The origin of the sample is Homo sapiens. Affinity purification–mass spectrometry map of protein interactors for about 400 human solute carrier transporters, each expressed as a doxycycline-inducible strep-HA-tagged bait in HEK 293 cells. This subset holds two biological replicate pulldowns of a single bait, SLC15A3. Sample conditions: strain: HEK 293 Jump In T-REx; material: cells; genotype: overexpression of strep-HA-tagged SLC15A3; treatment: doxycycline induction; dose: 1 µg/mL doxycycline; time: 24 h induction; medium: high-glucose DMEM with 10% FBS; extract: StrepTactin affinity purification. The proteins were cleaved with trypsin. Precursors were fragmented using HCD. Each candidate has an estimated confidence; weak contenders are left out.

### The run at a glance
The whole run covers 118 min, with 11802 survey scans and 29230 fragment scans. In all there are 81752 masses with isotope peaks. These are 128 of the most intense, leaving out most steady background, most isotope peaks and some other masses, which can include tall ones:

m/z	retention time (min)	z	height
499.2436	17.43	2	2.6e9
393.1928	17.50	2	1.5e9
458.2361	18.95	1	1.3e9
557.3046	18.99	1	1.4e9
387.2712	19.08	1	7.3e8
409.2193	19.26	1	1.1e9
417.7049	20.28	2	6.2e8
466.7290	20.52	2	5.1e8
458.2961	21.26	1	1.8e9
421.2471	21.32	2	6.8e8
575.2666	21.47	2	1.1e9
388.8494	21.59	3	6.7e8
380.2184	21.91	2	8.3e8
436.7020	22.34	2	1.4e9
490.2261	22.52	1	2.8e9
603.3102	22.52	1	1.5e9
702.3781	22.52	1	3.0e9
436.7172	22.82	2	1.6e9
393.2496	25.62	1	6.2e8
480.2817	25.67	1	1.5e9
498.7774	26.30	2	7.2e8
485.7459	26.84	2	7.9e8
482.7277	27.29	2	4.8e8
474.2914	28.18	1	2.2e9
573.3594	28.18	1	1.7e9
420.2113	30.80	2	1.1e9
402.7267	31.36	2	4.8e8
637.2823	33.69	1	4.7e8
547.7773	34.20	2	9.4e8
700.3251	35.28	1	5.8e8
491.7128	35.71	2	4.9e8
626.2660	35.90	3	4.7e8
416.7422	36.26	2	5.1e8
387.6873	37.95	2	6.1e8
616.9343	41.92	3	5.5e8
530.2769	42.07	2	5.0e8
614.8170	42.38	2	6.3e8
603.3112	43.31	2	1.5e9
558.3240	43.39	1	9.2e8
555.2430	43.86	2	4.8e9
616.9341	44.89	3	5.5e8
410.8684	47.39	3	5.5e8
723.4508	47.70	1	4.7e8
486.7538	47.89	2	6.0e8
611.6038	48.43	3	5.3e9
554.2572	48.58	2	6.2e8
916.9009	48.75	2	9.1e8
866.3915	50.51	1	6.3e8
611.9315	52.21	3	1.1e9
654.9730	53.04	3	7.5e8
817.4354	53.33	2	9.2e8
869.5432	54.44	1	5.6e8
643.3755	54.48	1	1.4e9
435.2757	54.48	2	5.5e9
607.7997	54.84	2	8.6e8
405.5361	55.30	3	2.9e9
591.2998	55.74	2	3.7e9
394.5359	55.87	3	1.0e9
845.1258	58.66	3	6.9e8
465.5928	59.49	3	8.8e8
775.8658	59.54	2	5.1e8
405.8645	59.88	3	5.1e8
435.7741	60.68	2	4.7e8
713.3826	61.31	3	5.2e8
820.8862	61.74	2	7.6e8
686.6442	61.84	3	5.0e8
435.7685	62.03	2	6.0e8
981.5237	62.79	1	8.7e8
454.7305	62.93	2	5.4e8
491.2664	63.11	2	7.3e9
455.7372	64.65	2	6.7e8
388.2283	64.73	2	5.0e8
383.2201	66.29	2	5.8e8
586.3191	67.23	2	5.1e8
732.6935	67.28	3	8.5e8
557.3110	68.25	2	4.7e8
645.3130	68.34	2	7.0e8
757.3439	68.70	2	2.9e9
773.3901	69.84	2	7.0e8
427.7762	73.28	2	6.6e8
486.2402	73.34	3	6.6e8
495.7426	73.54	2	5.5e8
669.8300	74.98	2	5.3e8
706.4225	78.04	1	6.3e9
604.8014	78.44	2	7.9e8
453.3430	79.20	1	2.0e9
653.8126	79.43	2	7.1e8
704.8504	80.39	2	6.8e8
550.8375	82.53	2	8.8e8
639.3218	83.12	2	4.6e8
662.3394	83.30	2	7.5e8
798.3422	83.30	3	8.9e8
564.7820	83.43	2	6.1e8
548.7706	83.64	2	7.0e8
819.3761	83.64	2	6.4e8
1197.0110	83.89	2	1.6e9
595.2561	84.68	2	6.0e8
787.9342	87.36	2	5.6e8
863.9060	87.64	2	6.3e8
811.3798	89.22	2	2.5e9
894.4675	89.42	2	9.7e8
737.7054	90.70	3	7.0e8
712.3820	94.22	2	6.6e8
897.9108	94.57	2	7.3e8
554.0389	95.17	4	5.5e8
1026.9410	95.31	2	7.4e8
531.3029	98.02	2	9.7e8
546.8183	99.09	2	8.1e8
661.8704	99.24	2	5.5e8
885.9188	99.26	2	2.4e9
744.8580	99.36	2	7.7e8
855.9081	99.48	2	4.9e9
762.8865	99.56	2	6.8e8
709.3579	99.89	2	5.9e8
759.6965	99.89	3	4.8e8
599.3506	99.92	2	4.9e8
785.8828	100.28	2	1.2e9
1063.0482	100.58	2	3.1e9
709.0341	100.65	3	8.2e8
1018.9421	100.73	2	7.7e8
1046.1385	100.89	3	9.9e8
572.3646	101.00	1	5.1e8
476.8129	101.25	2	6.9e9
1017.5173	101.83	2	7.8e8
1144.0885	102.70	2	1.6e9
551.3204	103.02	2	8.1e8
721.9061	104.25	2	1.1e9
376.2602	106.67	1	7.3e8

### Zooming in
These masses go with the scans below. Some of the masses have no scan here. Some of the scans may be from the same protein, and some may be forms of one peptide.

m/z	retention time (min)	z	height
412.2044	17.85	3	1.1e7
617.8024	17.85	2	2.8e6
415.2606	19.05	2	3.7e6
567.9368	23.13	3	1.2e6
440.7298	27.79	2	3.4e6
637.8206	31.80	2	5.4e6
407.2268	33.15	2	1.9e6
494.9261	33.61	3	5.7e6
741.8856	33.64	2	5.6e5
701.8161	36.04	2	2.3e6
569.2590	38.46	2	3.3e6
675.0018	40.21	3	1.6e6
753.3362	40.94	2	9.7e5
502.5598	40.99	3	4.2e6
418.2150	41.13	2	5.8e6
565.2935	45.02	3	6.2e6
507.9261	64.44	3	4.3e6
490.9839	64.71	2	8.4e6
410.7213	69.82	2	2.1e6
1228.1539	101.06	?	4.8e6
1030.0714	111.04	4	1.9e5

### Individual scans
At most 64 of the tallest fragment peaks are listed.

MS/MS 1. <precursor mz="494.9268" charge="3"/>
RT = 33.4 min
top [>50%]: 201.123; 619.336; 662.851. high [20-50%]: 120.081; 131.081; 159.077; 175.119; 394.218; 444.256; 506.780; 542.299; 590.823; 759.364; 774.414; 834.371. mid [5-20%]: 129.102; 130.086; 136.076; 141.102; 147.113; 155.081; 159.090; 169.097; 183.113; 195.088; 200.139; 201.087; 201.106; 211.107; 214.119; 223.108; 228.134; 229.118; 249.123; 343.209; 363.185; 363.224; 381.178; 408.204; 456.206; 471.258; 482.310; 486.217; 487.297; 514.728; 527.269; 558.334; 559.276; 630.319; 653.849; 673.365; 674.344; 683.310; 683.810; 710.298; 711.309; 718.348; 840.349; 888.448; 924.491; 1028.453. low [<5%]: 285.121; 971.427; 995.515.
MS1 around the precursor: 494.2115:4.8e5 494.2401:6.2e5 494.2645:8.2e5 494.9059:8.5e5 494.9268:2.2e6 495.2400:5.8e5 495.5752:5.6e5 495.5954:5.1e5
First choice: SASGPAASESRPLPR (prob. 99%)
Fragment assignments:
- y13²⁺, 662.851
- y12²⁺, 619.336
- y11²⁺, 590.823
- a2, 131.081
- b2, 159.077
- y10²⁺, 542.299
- y9²⁺, 506.780
- y1, 175.119
- y8²⁺, 471.258
- y6²⁺, 363.224
- y4, 482.310
- PA internal, 169.097
- GP internal, 155.081
- PA-CO internal, 141.102
- y13-H2O²⁺, 653.849
- y8-NH3, 924.491
- PAASE internal, 456.206
- b4-H2O, 285.121

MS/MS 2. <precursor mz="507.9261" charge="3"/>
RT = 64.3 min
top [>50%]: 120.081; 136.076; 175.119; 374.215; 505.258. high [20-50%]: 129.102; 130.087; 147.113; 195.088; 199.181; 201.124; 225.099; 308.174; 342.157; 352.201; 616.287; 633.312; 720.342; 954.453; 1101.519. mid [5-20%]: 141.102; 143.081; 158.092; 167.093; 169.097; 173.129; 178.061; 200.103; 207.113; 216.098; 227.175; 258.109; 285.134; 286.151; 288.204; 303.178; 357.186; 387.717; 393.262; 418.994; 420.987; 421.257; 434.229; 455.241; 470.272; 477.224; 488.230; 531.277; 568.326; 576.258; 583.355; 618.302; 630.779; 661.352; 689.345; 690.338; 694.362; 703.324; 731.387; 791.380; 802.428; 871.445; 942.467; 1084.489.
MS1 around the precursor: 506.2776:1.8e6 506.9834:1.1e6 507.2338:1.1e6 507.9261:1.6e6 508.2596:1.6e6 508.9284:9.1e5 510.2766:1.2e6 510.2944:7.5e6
First choice: IIGHFYASQMAQR (prob. 99%)
Fragment assignments:
- y4, 505.258
- y3, 374.215
- Imm-Y, 136.076
- y1, 175.119
- Imm-F, 120.081
- GH internal, 195.088
- a2, 199.181
- y6, 720.342
- y5-NH3, 616.287
- GHF internal, 342.157
- y9, 1101.519
- y5, 633.312
- y8, 954.453
- IGH internal, 308.174
- y2, 303.178
- y7, 791.380
- b5, 568.326
- b8-H2O, 871.445
- GH-CO internal, 167.093
- y2-NH3, 286.151
- y6-NH3, 703.324
- SQ internal, 216.098
- b7, 802.428
- b6, 731.387
- b2, 227.175
- a4, 393.262
- b4, 421.257
- AQ internal, 200.103
- y1-NH3, 158.092
- HF internal, 285.134
- IGHF internal, 455.241
- y3-NH3, 357.186
- y9-NH3, 1084.489
- y4-NH3, 488.230

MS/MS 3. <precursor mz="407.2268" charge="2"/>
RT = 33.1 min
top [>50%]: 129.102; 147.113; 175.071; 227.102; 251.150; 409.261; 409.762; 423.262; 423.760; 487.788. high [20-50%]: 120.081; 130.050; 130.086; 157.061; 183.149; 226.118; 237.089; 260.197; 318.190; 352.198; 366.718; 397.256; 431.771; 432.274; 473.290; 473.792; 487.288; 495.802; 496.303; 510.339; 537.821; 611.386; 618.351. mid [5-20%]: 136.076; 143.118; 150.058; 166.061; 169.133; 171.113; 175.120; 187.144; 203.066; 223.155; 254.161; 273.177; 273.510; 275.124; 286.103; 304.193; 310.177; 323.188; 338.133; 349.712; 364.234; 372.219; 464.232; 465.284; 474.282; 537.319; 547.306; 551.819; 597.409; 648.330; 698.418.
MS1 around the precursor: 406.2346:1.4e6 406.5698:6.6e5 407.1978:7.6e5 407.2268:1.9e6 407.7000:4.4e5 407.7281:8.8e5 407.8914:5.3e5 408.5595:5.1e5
First choice: DSTLHLK (prob. 99%)
Fragment assignments:
- y1-H2O, 129.102
- a2, 175.071
- y1, 147.113
- y3, 397.256
- y5, 611.386
- y4, 510.339
- y1-NH3, 130.086
- y2, 260.197
- b2, 203.066
- b3-H2O, 286.103
- y6, 698.418
- y6²⁺, 349.712

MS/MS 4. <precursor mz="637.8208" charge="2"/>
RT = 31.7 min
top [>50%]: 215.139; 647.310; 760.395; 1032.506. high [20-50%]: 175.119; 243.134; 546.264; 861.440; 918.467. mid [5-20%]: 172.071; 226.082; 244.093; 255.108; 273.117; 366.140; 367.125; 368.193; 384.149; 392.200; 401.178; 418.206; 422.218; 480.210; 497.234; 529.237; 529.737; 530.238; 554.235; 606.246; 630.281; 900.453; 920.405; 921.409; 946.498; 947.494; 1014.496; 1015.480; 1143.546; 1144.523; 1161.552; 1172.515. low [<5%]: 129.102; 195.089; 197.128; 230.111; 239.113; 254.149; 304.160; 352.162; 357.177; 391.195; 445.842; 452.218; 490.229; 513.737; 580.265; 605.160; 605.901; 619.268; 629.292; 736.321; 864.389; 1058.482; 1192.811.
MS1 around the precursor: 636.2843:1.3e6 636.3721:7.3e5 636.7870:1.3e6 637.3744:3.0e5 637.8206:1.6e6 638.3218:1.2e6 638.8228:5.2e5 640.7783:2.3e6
First choice: LENGTITQNER (prob. 99%)
Fragment assignments:
- y5, 647.310
- y9, 1032.506
- a2, 215.139
- y6, 760.395
- b2, 243.134
- y8, 918.467
- y7, 861.440
- y1, 175.119
- y4, 546.264
- NGT-H2O internal, 255.108
- y3, 418.206
- y9-NH3, 1015.480
- y9-H2O, 1014.496
- y7-H2O²⁺, 422.218
- y10-NH3, 1144.523
- EN-H2O internal, 226.082
- b5-H2O, 497.234
- y10-H2O, 1143.546
- y10, 1161.552
- EN internal, 244.093
- y3-NH3, 401.178
- y4-NH3, 529.237
- y5-NH3, 630.281
- NGT internal, 273.117
- NG internal, 172.071
- y8-H2O, 900.453
- y5-H2O, 629.292
- TQ internal, 230.111
- y2, 304.160
- b3, 357.177

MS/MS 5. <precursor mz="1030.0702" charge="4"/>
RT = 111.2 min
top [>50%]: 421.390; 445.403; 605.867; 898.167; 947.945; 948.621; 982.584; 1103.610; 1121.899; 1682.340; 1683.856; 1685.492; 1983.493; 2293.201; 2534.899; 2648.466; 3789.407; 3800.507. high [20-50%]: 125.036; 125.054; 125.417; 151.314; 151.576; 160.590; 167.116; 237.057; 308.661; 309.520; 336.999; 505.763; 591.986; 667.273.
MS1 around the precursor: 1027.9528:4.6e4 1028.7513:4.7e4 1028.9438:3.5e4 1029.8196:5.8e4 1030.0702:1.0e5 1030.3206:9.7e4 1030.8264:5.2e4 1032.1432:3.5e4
First choice: none found

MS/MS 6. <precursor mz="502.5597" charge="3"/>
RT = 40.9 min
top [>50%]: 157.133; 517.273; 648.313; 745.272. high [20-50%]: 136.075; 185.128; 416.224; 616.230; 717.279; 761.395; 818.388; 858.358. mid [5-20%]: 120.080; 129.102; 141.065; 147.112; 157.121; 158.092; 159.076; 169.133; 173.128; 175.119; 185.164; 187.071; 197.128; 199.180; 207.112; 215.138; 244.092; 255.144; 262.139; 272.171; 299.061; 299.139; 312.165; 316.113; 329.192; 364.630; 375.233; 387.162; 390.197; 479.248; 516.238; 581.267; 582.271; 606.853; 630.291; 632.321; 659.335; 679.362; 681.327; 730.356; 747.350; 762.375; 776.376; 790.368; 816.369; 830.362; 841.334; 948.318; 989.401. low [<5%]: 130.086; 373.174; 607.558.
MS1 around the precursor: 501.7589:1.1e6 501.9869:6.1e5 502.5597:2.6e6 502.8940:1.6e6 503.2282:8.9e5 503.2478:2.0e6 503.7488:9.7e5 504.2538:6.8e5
First choice: RDDDNELMTSGPR (prob. 99%)
Fragment assignments:
- b6, 745.272
- y6, 648.313
- y5, 517.273
- b5, 616.230
- y4, 416.224
- a6, 717.279
- b7, 858.358
- y7, 761.395
- y1, 175.119
- y3, 329.192
- y2-NH3, 255.144
- a7, 830.362
- b3, 387.162
- NE internal, 244.092
- y3-NH3, 312.165
- b7-NH3, 841.334
- y2, 272.171
- b8, 989.401
- y1-NH3, 158.092
- b6-NH3²⁺, 364.630

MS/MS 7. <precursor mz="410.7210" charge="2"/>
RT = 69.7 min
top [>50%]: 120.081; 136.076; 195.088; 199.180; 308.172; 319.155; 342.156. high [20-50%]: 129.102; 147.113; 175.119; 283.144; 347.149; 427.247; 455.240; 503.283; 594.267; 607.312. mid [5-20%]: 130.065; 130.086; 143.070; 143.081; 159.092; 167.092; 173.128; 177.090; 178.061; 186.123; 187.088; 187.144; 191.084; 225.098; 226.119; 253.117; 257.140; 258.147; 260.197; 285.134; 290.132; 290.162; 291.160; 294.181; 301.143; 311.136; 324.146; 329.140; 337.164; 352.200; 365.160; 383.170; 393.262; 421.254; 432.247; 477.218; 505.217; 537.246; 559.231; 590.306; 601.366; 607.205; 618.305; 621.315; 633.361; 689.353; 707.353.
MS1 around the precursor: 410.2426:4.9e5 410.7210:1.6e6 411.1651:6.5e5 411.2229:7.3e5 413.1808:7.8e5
First choice: IIGHFYA (prob. 80%); or other (prob. 20%)
Fragment assignments:
- a2, 199.180
- Imm-Y, 136.076
- Imm-F, 120.081
- y5, 594.267
- y6, 707.353
- b4, 421.254
- a4, 393.262
- y4, 537.246
- y2, 253.117

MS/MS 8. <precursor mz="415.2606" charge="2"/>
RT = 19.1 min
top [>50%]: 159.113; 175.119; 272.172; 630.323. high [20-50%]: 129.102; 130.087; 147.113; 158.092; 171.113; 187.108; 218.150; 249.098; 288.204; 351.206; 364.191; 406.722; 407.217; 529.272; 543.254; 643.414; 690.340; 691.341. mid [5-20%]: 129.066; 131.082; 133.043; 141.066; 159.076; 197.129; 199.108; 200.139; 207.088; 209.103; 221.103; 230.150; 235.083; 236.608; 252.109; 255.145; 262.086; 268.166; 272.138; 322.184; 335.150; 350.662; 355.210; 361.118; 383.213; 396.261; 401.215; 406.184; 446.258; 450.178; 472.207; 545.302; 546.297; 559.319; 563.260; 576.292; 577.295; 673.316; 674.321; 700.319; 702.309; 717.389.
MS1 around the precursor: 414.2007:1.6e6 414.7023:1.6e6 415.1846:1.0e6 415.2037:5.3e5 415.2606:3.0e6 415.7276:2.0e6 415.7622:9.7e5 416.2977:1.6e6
First choice: SVTKPVAK (prob. 80%); or other (prob. 20%)
Fragment assignments:
- a2, 159.113
- y1-H2O, 129.102
- y6, 643.414
- y2, 218.150
- y1-NH3, 130.087
- y1, 147.113
- b2, 187.108
- y2-H2O, 200.139
- y4-H2O, 396.261

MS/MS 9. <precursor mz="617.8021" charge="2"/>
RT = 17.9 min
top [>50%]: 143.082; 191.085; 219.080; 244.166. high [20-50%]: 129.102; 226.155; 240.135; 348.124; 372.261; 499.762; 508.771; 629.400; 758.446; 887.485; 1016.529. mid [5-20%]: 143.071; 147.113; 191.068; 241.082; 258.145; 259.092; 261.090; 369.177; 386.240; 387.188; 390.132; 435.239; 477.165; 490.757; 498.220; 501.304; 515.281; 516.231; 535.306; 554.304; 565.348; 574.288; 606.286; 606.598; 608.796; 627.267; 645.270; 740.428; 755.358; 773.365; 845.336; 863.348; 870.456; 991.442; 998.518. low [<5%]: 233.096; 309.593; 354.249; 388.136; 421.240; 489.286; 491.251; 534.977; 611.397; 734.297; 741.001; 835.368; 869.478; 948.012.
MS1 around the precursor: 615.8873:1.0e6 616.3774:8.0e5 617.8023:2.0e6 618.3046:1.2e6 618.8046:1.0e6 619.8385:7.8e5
First choice: SMEEEKEKPK (prob. 99%)
Fragment assignments:
- a2, 191.085
- y2, 244.166
- b2, 219.080
- y8, 1016.529
- y1-H2O, 129.102
- y7, 887.485
- EK-H2O internal, 240.135
- y8-H2O²⁺, 499.762
- y2-H2O, 226.155
- y3, 372.261
- y5, 629.400
- y6, 758.446
- b3, 348.124
- y8²⁺, 508.771
- b7, 863.348
- y9²⁺, 574.288
- y4, 501.304
- EE internal, 259.092
- precursor-H2O²⁺, 608.796
- EEEK internal, 516.231
- b8, 991.442
- KEK internal, 386.240
- y8-H2O, 998.518
- y1, 147.113
- EEK-H2O internal, 369.177
- b7-H2O, 845.336
- EEK internal, 387.188
- b4, 477.165
- EE-H2O internal, 241.082
- EK internal, 258.145
- y7-H2O²⁺, 435.239
- y6-H2O, 740.428
- EKEK internal, 515.281
- y7-NH3, 870.456
- MEE internal, 390.132
- ME internal, 261.090
- b6, 734.297
- y7-H2O, 869.478
- ME-CO internal, 233.096
- y3-H2O, 354.249
- EEE internal, 388.136

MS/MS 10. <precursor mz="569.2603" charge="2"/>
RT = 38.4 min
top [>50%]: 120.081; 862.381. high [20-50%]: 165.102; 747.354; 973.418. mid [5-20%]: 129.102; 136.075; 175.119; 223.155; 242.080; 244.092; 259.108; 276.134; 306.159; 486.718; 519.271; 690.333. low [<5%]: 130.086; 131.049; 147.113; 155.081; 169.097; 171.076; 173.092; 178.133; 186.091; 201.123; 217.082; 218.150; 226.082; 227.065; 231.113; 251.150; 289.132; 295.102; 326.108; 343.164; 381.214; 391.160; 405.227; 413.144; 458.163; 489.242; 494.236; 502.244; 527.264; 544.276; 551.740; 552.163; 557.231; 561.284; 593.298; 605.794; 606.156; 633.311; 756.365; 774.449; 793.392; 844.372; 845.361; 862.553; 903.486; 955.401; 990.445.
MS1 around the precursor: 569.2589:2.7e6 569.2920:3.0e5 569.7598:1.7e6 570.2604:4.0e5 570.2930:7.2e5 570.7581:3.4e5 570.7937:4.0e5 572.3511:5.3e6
First choice: FQDGGNNVMR (prob. 99%)
Fragment assignments:
- Imm-F, 120.081
- y8, 862.381
- y7, 747.354
- y9-NH3, 973.418
- y1, 175.119
- y9-H2O²⁺, 486.718
- b2, 276.134
- b2-NH3, 259.108
- y2, 306.159
- y6, 690.333
- QD internal, 244.092
- y4, 519.271
- y9, 990.445
- y3, 405.227
- y8-NH3, 845.361
- y5, 633.311
- b3, 391.160
- y8-H2O, 844.372
- y2-NH3, 289.132
- y4-NH3, 502.244

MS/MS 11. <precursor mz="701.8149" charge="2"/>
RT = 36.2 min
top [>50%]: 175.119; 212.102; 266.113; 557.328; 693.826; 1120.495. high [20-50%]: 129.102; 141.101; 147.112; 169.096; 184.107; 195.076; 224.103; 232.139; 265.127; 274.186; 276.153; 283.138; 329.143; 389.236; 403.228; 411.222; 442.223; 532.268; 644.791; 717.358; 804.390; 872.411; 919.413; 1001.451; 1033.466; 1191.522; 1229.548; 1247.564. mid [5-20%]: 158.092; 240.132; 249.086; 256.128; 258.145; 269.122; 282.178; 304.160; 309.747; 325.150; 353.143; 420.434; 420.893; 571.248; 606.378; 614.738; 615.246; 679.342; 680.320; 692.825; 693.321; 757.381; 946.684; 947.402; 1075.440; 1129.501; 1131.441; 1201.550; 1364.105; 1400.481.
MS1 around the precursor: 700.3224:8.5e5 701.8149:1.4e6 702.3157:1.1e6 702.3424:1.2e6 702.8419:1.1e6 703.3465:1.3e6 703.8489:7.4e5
First choice: NPASNDSC(cam)PALEK (prob. 99%)
Fragment assignments:
- y5, 557.328
- y10, 1120.495
- b2, 212.102
- b3-NH3, 266.113
- b2-NH3, 195.076
- y7, 804.390
- y9, 1033.466
- y11, 1191.522
- y1, 147.112
- y12²⁺, 644.791
- PALE internal, 411.222
- y8, 919.413
- y2, 276.153
- PA-CO internal, 141.101
- PA internal, 169.096
- b3, 283.138
- y6, 717.358
- b3-H2O, 265.127
- y1-H2O, 129.102
- y3, 389.236
- a2, 184.107
- y2-H2O, 258.145
- PAS internal, 256.128
- b4-NH3, 353.143
- PAL internal, 282.178

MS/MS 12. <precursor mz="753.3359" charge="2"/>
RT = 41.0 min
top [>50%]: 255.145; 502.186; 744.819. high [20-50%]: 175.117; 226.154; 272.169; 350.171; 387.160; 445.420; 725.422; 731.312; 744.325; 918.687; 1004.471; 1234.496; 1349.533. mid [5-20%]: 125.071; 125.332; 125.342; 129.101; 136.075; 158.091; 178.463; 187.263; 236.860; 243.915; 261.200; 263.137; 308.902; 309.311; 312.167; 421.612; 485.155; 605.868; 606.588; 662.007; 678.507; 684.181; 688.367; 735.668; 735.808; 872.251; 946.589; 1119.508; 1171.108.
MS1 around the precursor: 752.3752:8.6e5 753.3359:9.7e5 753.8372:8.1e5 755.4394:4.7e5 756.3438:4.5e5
The same neutral mass as scan 6, in a different charge state and at about the same time. Recurring here: scan 6's b3, y1 and y2.
First choice: RDDDNELMTSGPR (prob. 90%)
Fragment assignments:
- precursor-NH3²⁺, 744.819
- y2-NH3, 255.145
- b4, 502.186
- y9, 1004.471
- y1, 175.117
- y2, 272.169
- b3, 387.160
- b11, 1234.496
- precursor-H2O²⁺, 744.325
- y12, 1349.533
- y10, 1119.508
- b4-NH3, 485.155
- y3-NH3, 312.167
- y1-NH3, 158.091

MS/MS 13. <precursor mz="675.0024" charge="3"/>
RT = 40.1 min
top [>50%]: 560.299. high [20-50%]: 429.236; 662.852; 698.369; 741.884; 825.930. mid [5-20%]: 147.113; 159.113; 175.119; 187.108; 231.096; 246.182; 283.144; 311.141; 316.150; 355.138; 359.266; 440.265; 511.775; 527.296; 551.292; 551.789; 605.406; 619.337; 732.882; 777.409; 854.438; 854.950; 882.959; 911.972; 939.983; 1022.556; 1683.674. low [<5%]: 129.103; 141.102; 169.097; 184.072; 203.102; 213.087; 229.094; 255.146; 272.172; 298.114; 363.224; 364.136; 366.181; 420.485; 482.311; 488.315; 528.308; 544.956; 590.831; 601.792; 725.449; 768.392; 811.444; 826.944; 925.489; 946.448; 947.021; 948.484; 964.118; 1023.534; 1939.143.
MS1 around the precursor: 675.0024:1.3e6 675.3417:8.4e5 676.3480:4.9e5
Relative to scan 1, this peptide measures about 540.23 Da heavier. The peaks in common include that scan's y1, y4, y6²⁺, y11²⁺, y12²⁺ and y13²⁺.
First choice: GSGGGGPASASGPAASESRPLPR (prob. 99%)
Fragment assignments:
- y15²⁺, 741.884
- y17²⁺, 825.930
- y13²⁺, 662.852
- y14²⁺, 698.369
- y16²⁺, 777.409
- y12²⁺, 619.337
- y18²⁺, 854.438
- y19²⁺, 882.959
- b6-H2O, 355.138
- y1, 175.119
- y21²⁺, 939.983
- y15-H2O²⁺, 732.882
- y2-NH3, 255.146
- y6, 725.449
- b3-H2O, 184.072
- y6²⁺, 363.224
- PA internal, 169.097
- y4, 482.311
- y11²⁺, 590.831
- y2, 272.172
- y16-H2O²⁺, 768.392
- b5-H2O, 298.114
- GGGG internal, 229.094
- PA-CO internal, 141.102

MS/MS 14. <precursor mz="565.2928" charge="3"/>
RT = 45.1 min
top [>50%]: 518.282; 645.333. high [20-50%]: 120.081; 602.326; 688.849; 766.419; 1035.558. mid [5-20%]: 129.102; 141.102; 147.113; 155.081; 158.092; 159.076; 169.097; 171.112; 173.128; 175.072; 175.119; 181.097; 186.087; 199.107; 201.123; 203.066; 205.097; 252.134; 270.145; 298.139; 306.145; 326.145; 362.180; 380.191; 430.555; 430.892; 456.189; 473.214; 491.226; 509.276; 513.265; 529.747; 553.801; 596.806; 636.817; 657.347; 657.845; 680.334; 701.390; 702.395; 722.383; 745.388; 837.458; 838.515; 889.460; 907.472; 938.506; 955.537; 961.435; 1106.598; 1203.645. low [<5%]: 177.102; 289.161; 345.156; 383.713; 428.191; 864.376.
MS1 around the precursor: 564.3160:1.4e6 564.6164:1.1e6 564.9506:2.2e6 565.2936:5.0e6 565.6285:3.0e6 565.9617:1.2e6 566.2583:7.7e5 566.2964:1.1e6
First choice: FGTGQPAPTAPRPPGDK (prob. 99%)
Fragment assignments:
- y10²⁺, 518.282
- y10, 1035.558
- y7, 766.419
- y12²⁺, 602.326
- Imm-F, 120.081
- PA-CO internal, 141.102
- y8, 837.458
- PA internal, 169.097
- y9, 938.506
- y11²⁺, 553.801
- y15²⁺, 745.388
- b2, 205.097
- APT internal, 270.145
- GT internal, 159.076
- GQ internal, 186.087
- y1-H2O, 129.102
- PPG internal, 252.134
- y12, 1203.645
- y13-NH3²⁺, 657.845
- y1, 147.113
- PG internal, 155.081
- PT-H2O internal, 181.097
- y5, 513.265
- y13-H2O²⁺, 657.347
- PT-CO internal, 171.112
- b5-H2O, 473.214
- b3, 306.145
- PT internal, 199.107
- y10-H2O²⁺, 509.276
- y11, 1106.598
- b5, 491.226
- GQ-CO internal, 158.092
- b4-H2O, 345.156
- y7²⁺, 383.713
- a2, 177.102

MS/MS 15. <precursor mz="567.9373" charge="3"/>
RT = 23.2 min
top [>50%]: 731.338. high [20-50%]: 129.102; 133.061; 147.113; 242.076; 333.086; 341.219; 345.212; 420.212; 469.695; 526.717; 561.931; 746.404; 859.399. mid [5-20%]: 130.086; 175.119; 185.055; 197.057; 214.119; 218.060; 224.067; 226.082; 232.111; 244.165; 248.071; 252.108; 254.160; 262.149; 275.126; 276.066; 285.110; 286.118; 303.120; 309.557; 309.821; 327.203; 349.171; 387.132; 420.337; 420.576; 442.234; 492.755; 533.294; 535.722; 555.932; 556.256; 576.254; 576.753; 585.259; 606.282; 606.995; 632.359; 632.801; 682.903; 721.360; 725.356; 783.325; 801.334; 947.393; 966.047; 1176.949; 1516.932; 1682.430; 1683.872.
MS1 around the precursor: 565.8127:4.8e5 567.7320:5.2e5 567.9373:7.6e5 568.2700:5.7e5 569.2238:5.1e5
First choice: (fo)-HHQASETHNVIASDK (prob. 55%); or HHQAS(fo)ETHNVIASDK (prob. 15%); or other (prob. 30%)
Fragment assignments under the best match:
- b9-H2O²⁺, 526.717
- precursor-H2O³⁺, 561.931
- y1, 147.113
- y1-H2O, 129.102
- y7, 746.404
- y4, 420.212
- b8-H2O²⁺, 469.695
- y8²⁺, 442.234
- y3, 349.171
- y1-NH3, 130.086
- y5, 533.294
- y6, 632.359
- y9²⁺, 492.755
- b2, 303.120
- b9²⁺, 535.722
- b10-H2O²⁺, 576.254
- a2, 275.126
- b10²⁺, 585.259
- b7-H2O, 801.334
- NVI internal, 327.203
- b2-H2O, 285.110
- b11-H2O²⁺, 632.801
- b5-H2O²⁺, 286.118

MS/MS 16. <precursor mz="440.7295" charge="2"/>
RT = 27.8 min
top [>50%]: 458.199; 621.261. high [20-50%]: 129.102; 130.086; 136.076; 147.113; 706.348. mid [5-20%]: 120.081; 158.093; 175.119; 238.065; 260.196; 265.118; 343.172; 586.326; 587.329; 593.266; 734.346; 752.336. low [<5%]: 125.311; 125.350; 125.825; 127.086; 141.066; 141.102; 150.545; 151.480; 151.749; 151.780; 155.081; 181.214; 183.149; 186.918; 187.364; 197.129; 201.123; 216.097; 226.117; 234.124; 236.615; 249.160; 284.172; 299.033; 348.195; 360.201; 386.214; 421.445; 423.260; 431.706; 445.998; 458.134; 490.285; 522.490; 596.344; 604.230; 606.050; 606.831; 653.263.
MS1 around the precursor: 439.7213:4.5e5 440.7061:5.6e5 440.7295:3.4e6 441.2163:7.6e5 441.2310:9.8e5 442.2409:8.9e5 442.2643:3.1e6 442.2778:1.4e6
First choice: RGEDYLK (prob. 75%); or other (prob. 25%)
Fragment assignments:
- b4, 458.199
- b5, 621.261
- y1, 147.113
- Imm-Y, 136.076
- y1-NH3, 130.086
- y1-H2O, 129.102
- a6, 706.348
- b6, 734.346
- y2, 260.196
- b3, 343.172
- a5, 593.266
- b5-NH3, 604.230
- y3, 423.260

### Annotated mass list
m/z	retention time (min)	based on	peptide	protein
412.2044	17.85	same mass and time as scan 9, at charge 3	SMEEEKEKPK	AIG1
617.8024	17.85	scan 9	SMEEEKEKPK	AIG1
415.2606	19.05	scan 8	SVTKPVAK (uncertain)	JPH1, if the peptide is right
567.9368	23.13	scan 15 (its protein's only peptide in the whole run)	(fo)-HHQASETHNVIASDK (uncertain)	SLC39A9, if the peptide is right (rests on one peptide)
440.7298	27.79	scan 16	RGEDYLK (uncertain)	KLHL22, if the peptide is right
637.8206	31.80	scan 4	LENGTITQNER	ITPR2
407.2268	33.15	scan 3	DSTLHLK	ITPR2
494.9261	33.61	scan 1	SASGPAASESRPLPR	TAF6L
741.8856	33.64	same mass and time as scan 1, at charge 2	SASGPAASESRPLPR	TAF6L
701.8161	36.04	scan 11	NPASNDSC(cam)PALEK	JPH1
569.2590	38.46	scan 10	FQDGGNNVMR	ITPR2
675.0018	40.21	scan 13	GSGGGGPASASGPAASESRPLPR	TAF6L
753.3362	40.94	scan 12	RDDDNELMTSGPR	ITPR2
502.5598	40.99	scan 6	RDDDNELMTSGPR	ITPR2
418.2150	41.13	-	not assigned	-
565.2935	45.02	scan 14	FGTGQPAPTAPRPPGDK	TAF6L
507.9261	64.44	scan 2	IIGHFYASQMAQR	IGF2BP1
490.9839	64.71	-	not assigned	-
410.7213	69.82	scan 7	IIGHFYA (uncertain)	IGF2BP1, if the peptide is right
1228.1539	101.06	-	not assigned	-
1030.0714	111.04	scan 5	not assigned	-

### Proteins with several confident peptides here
- Scans 1, 13 and 14: 3 peptides of TAF6-like RNA polymerase II p300/CBP-associated factor-associated factor 65 kDa subunit 6L (TAF6L, Q9Y6J9). These scans cover residues 456-472 and 504-526 of its 622 residues.
- Scans 3, 4, 6, 10 and 12: 4 peptides of Inositol 1,4,5-trisphosphate-gated calcium channel ITPR2 (ITPR2, Q14571). These scans cover residues 459-469, 910-919, 1837-1849 and 1854-1860 of its 2701 residues.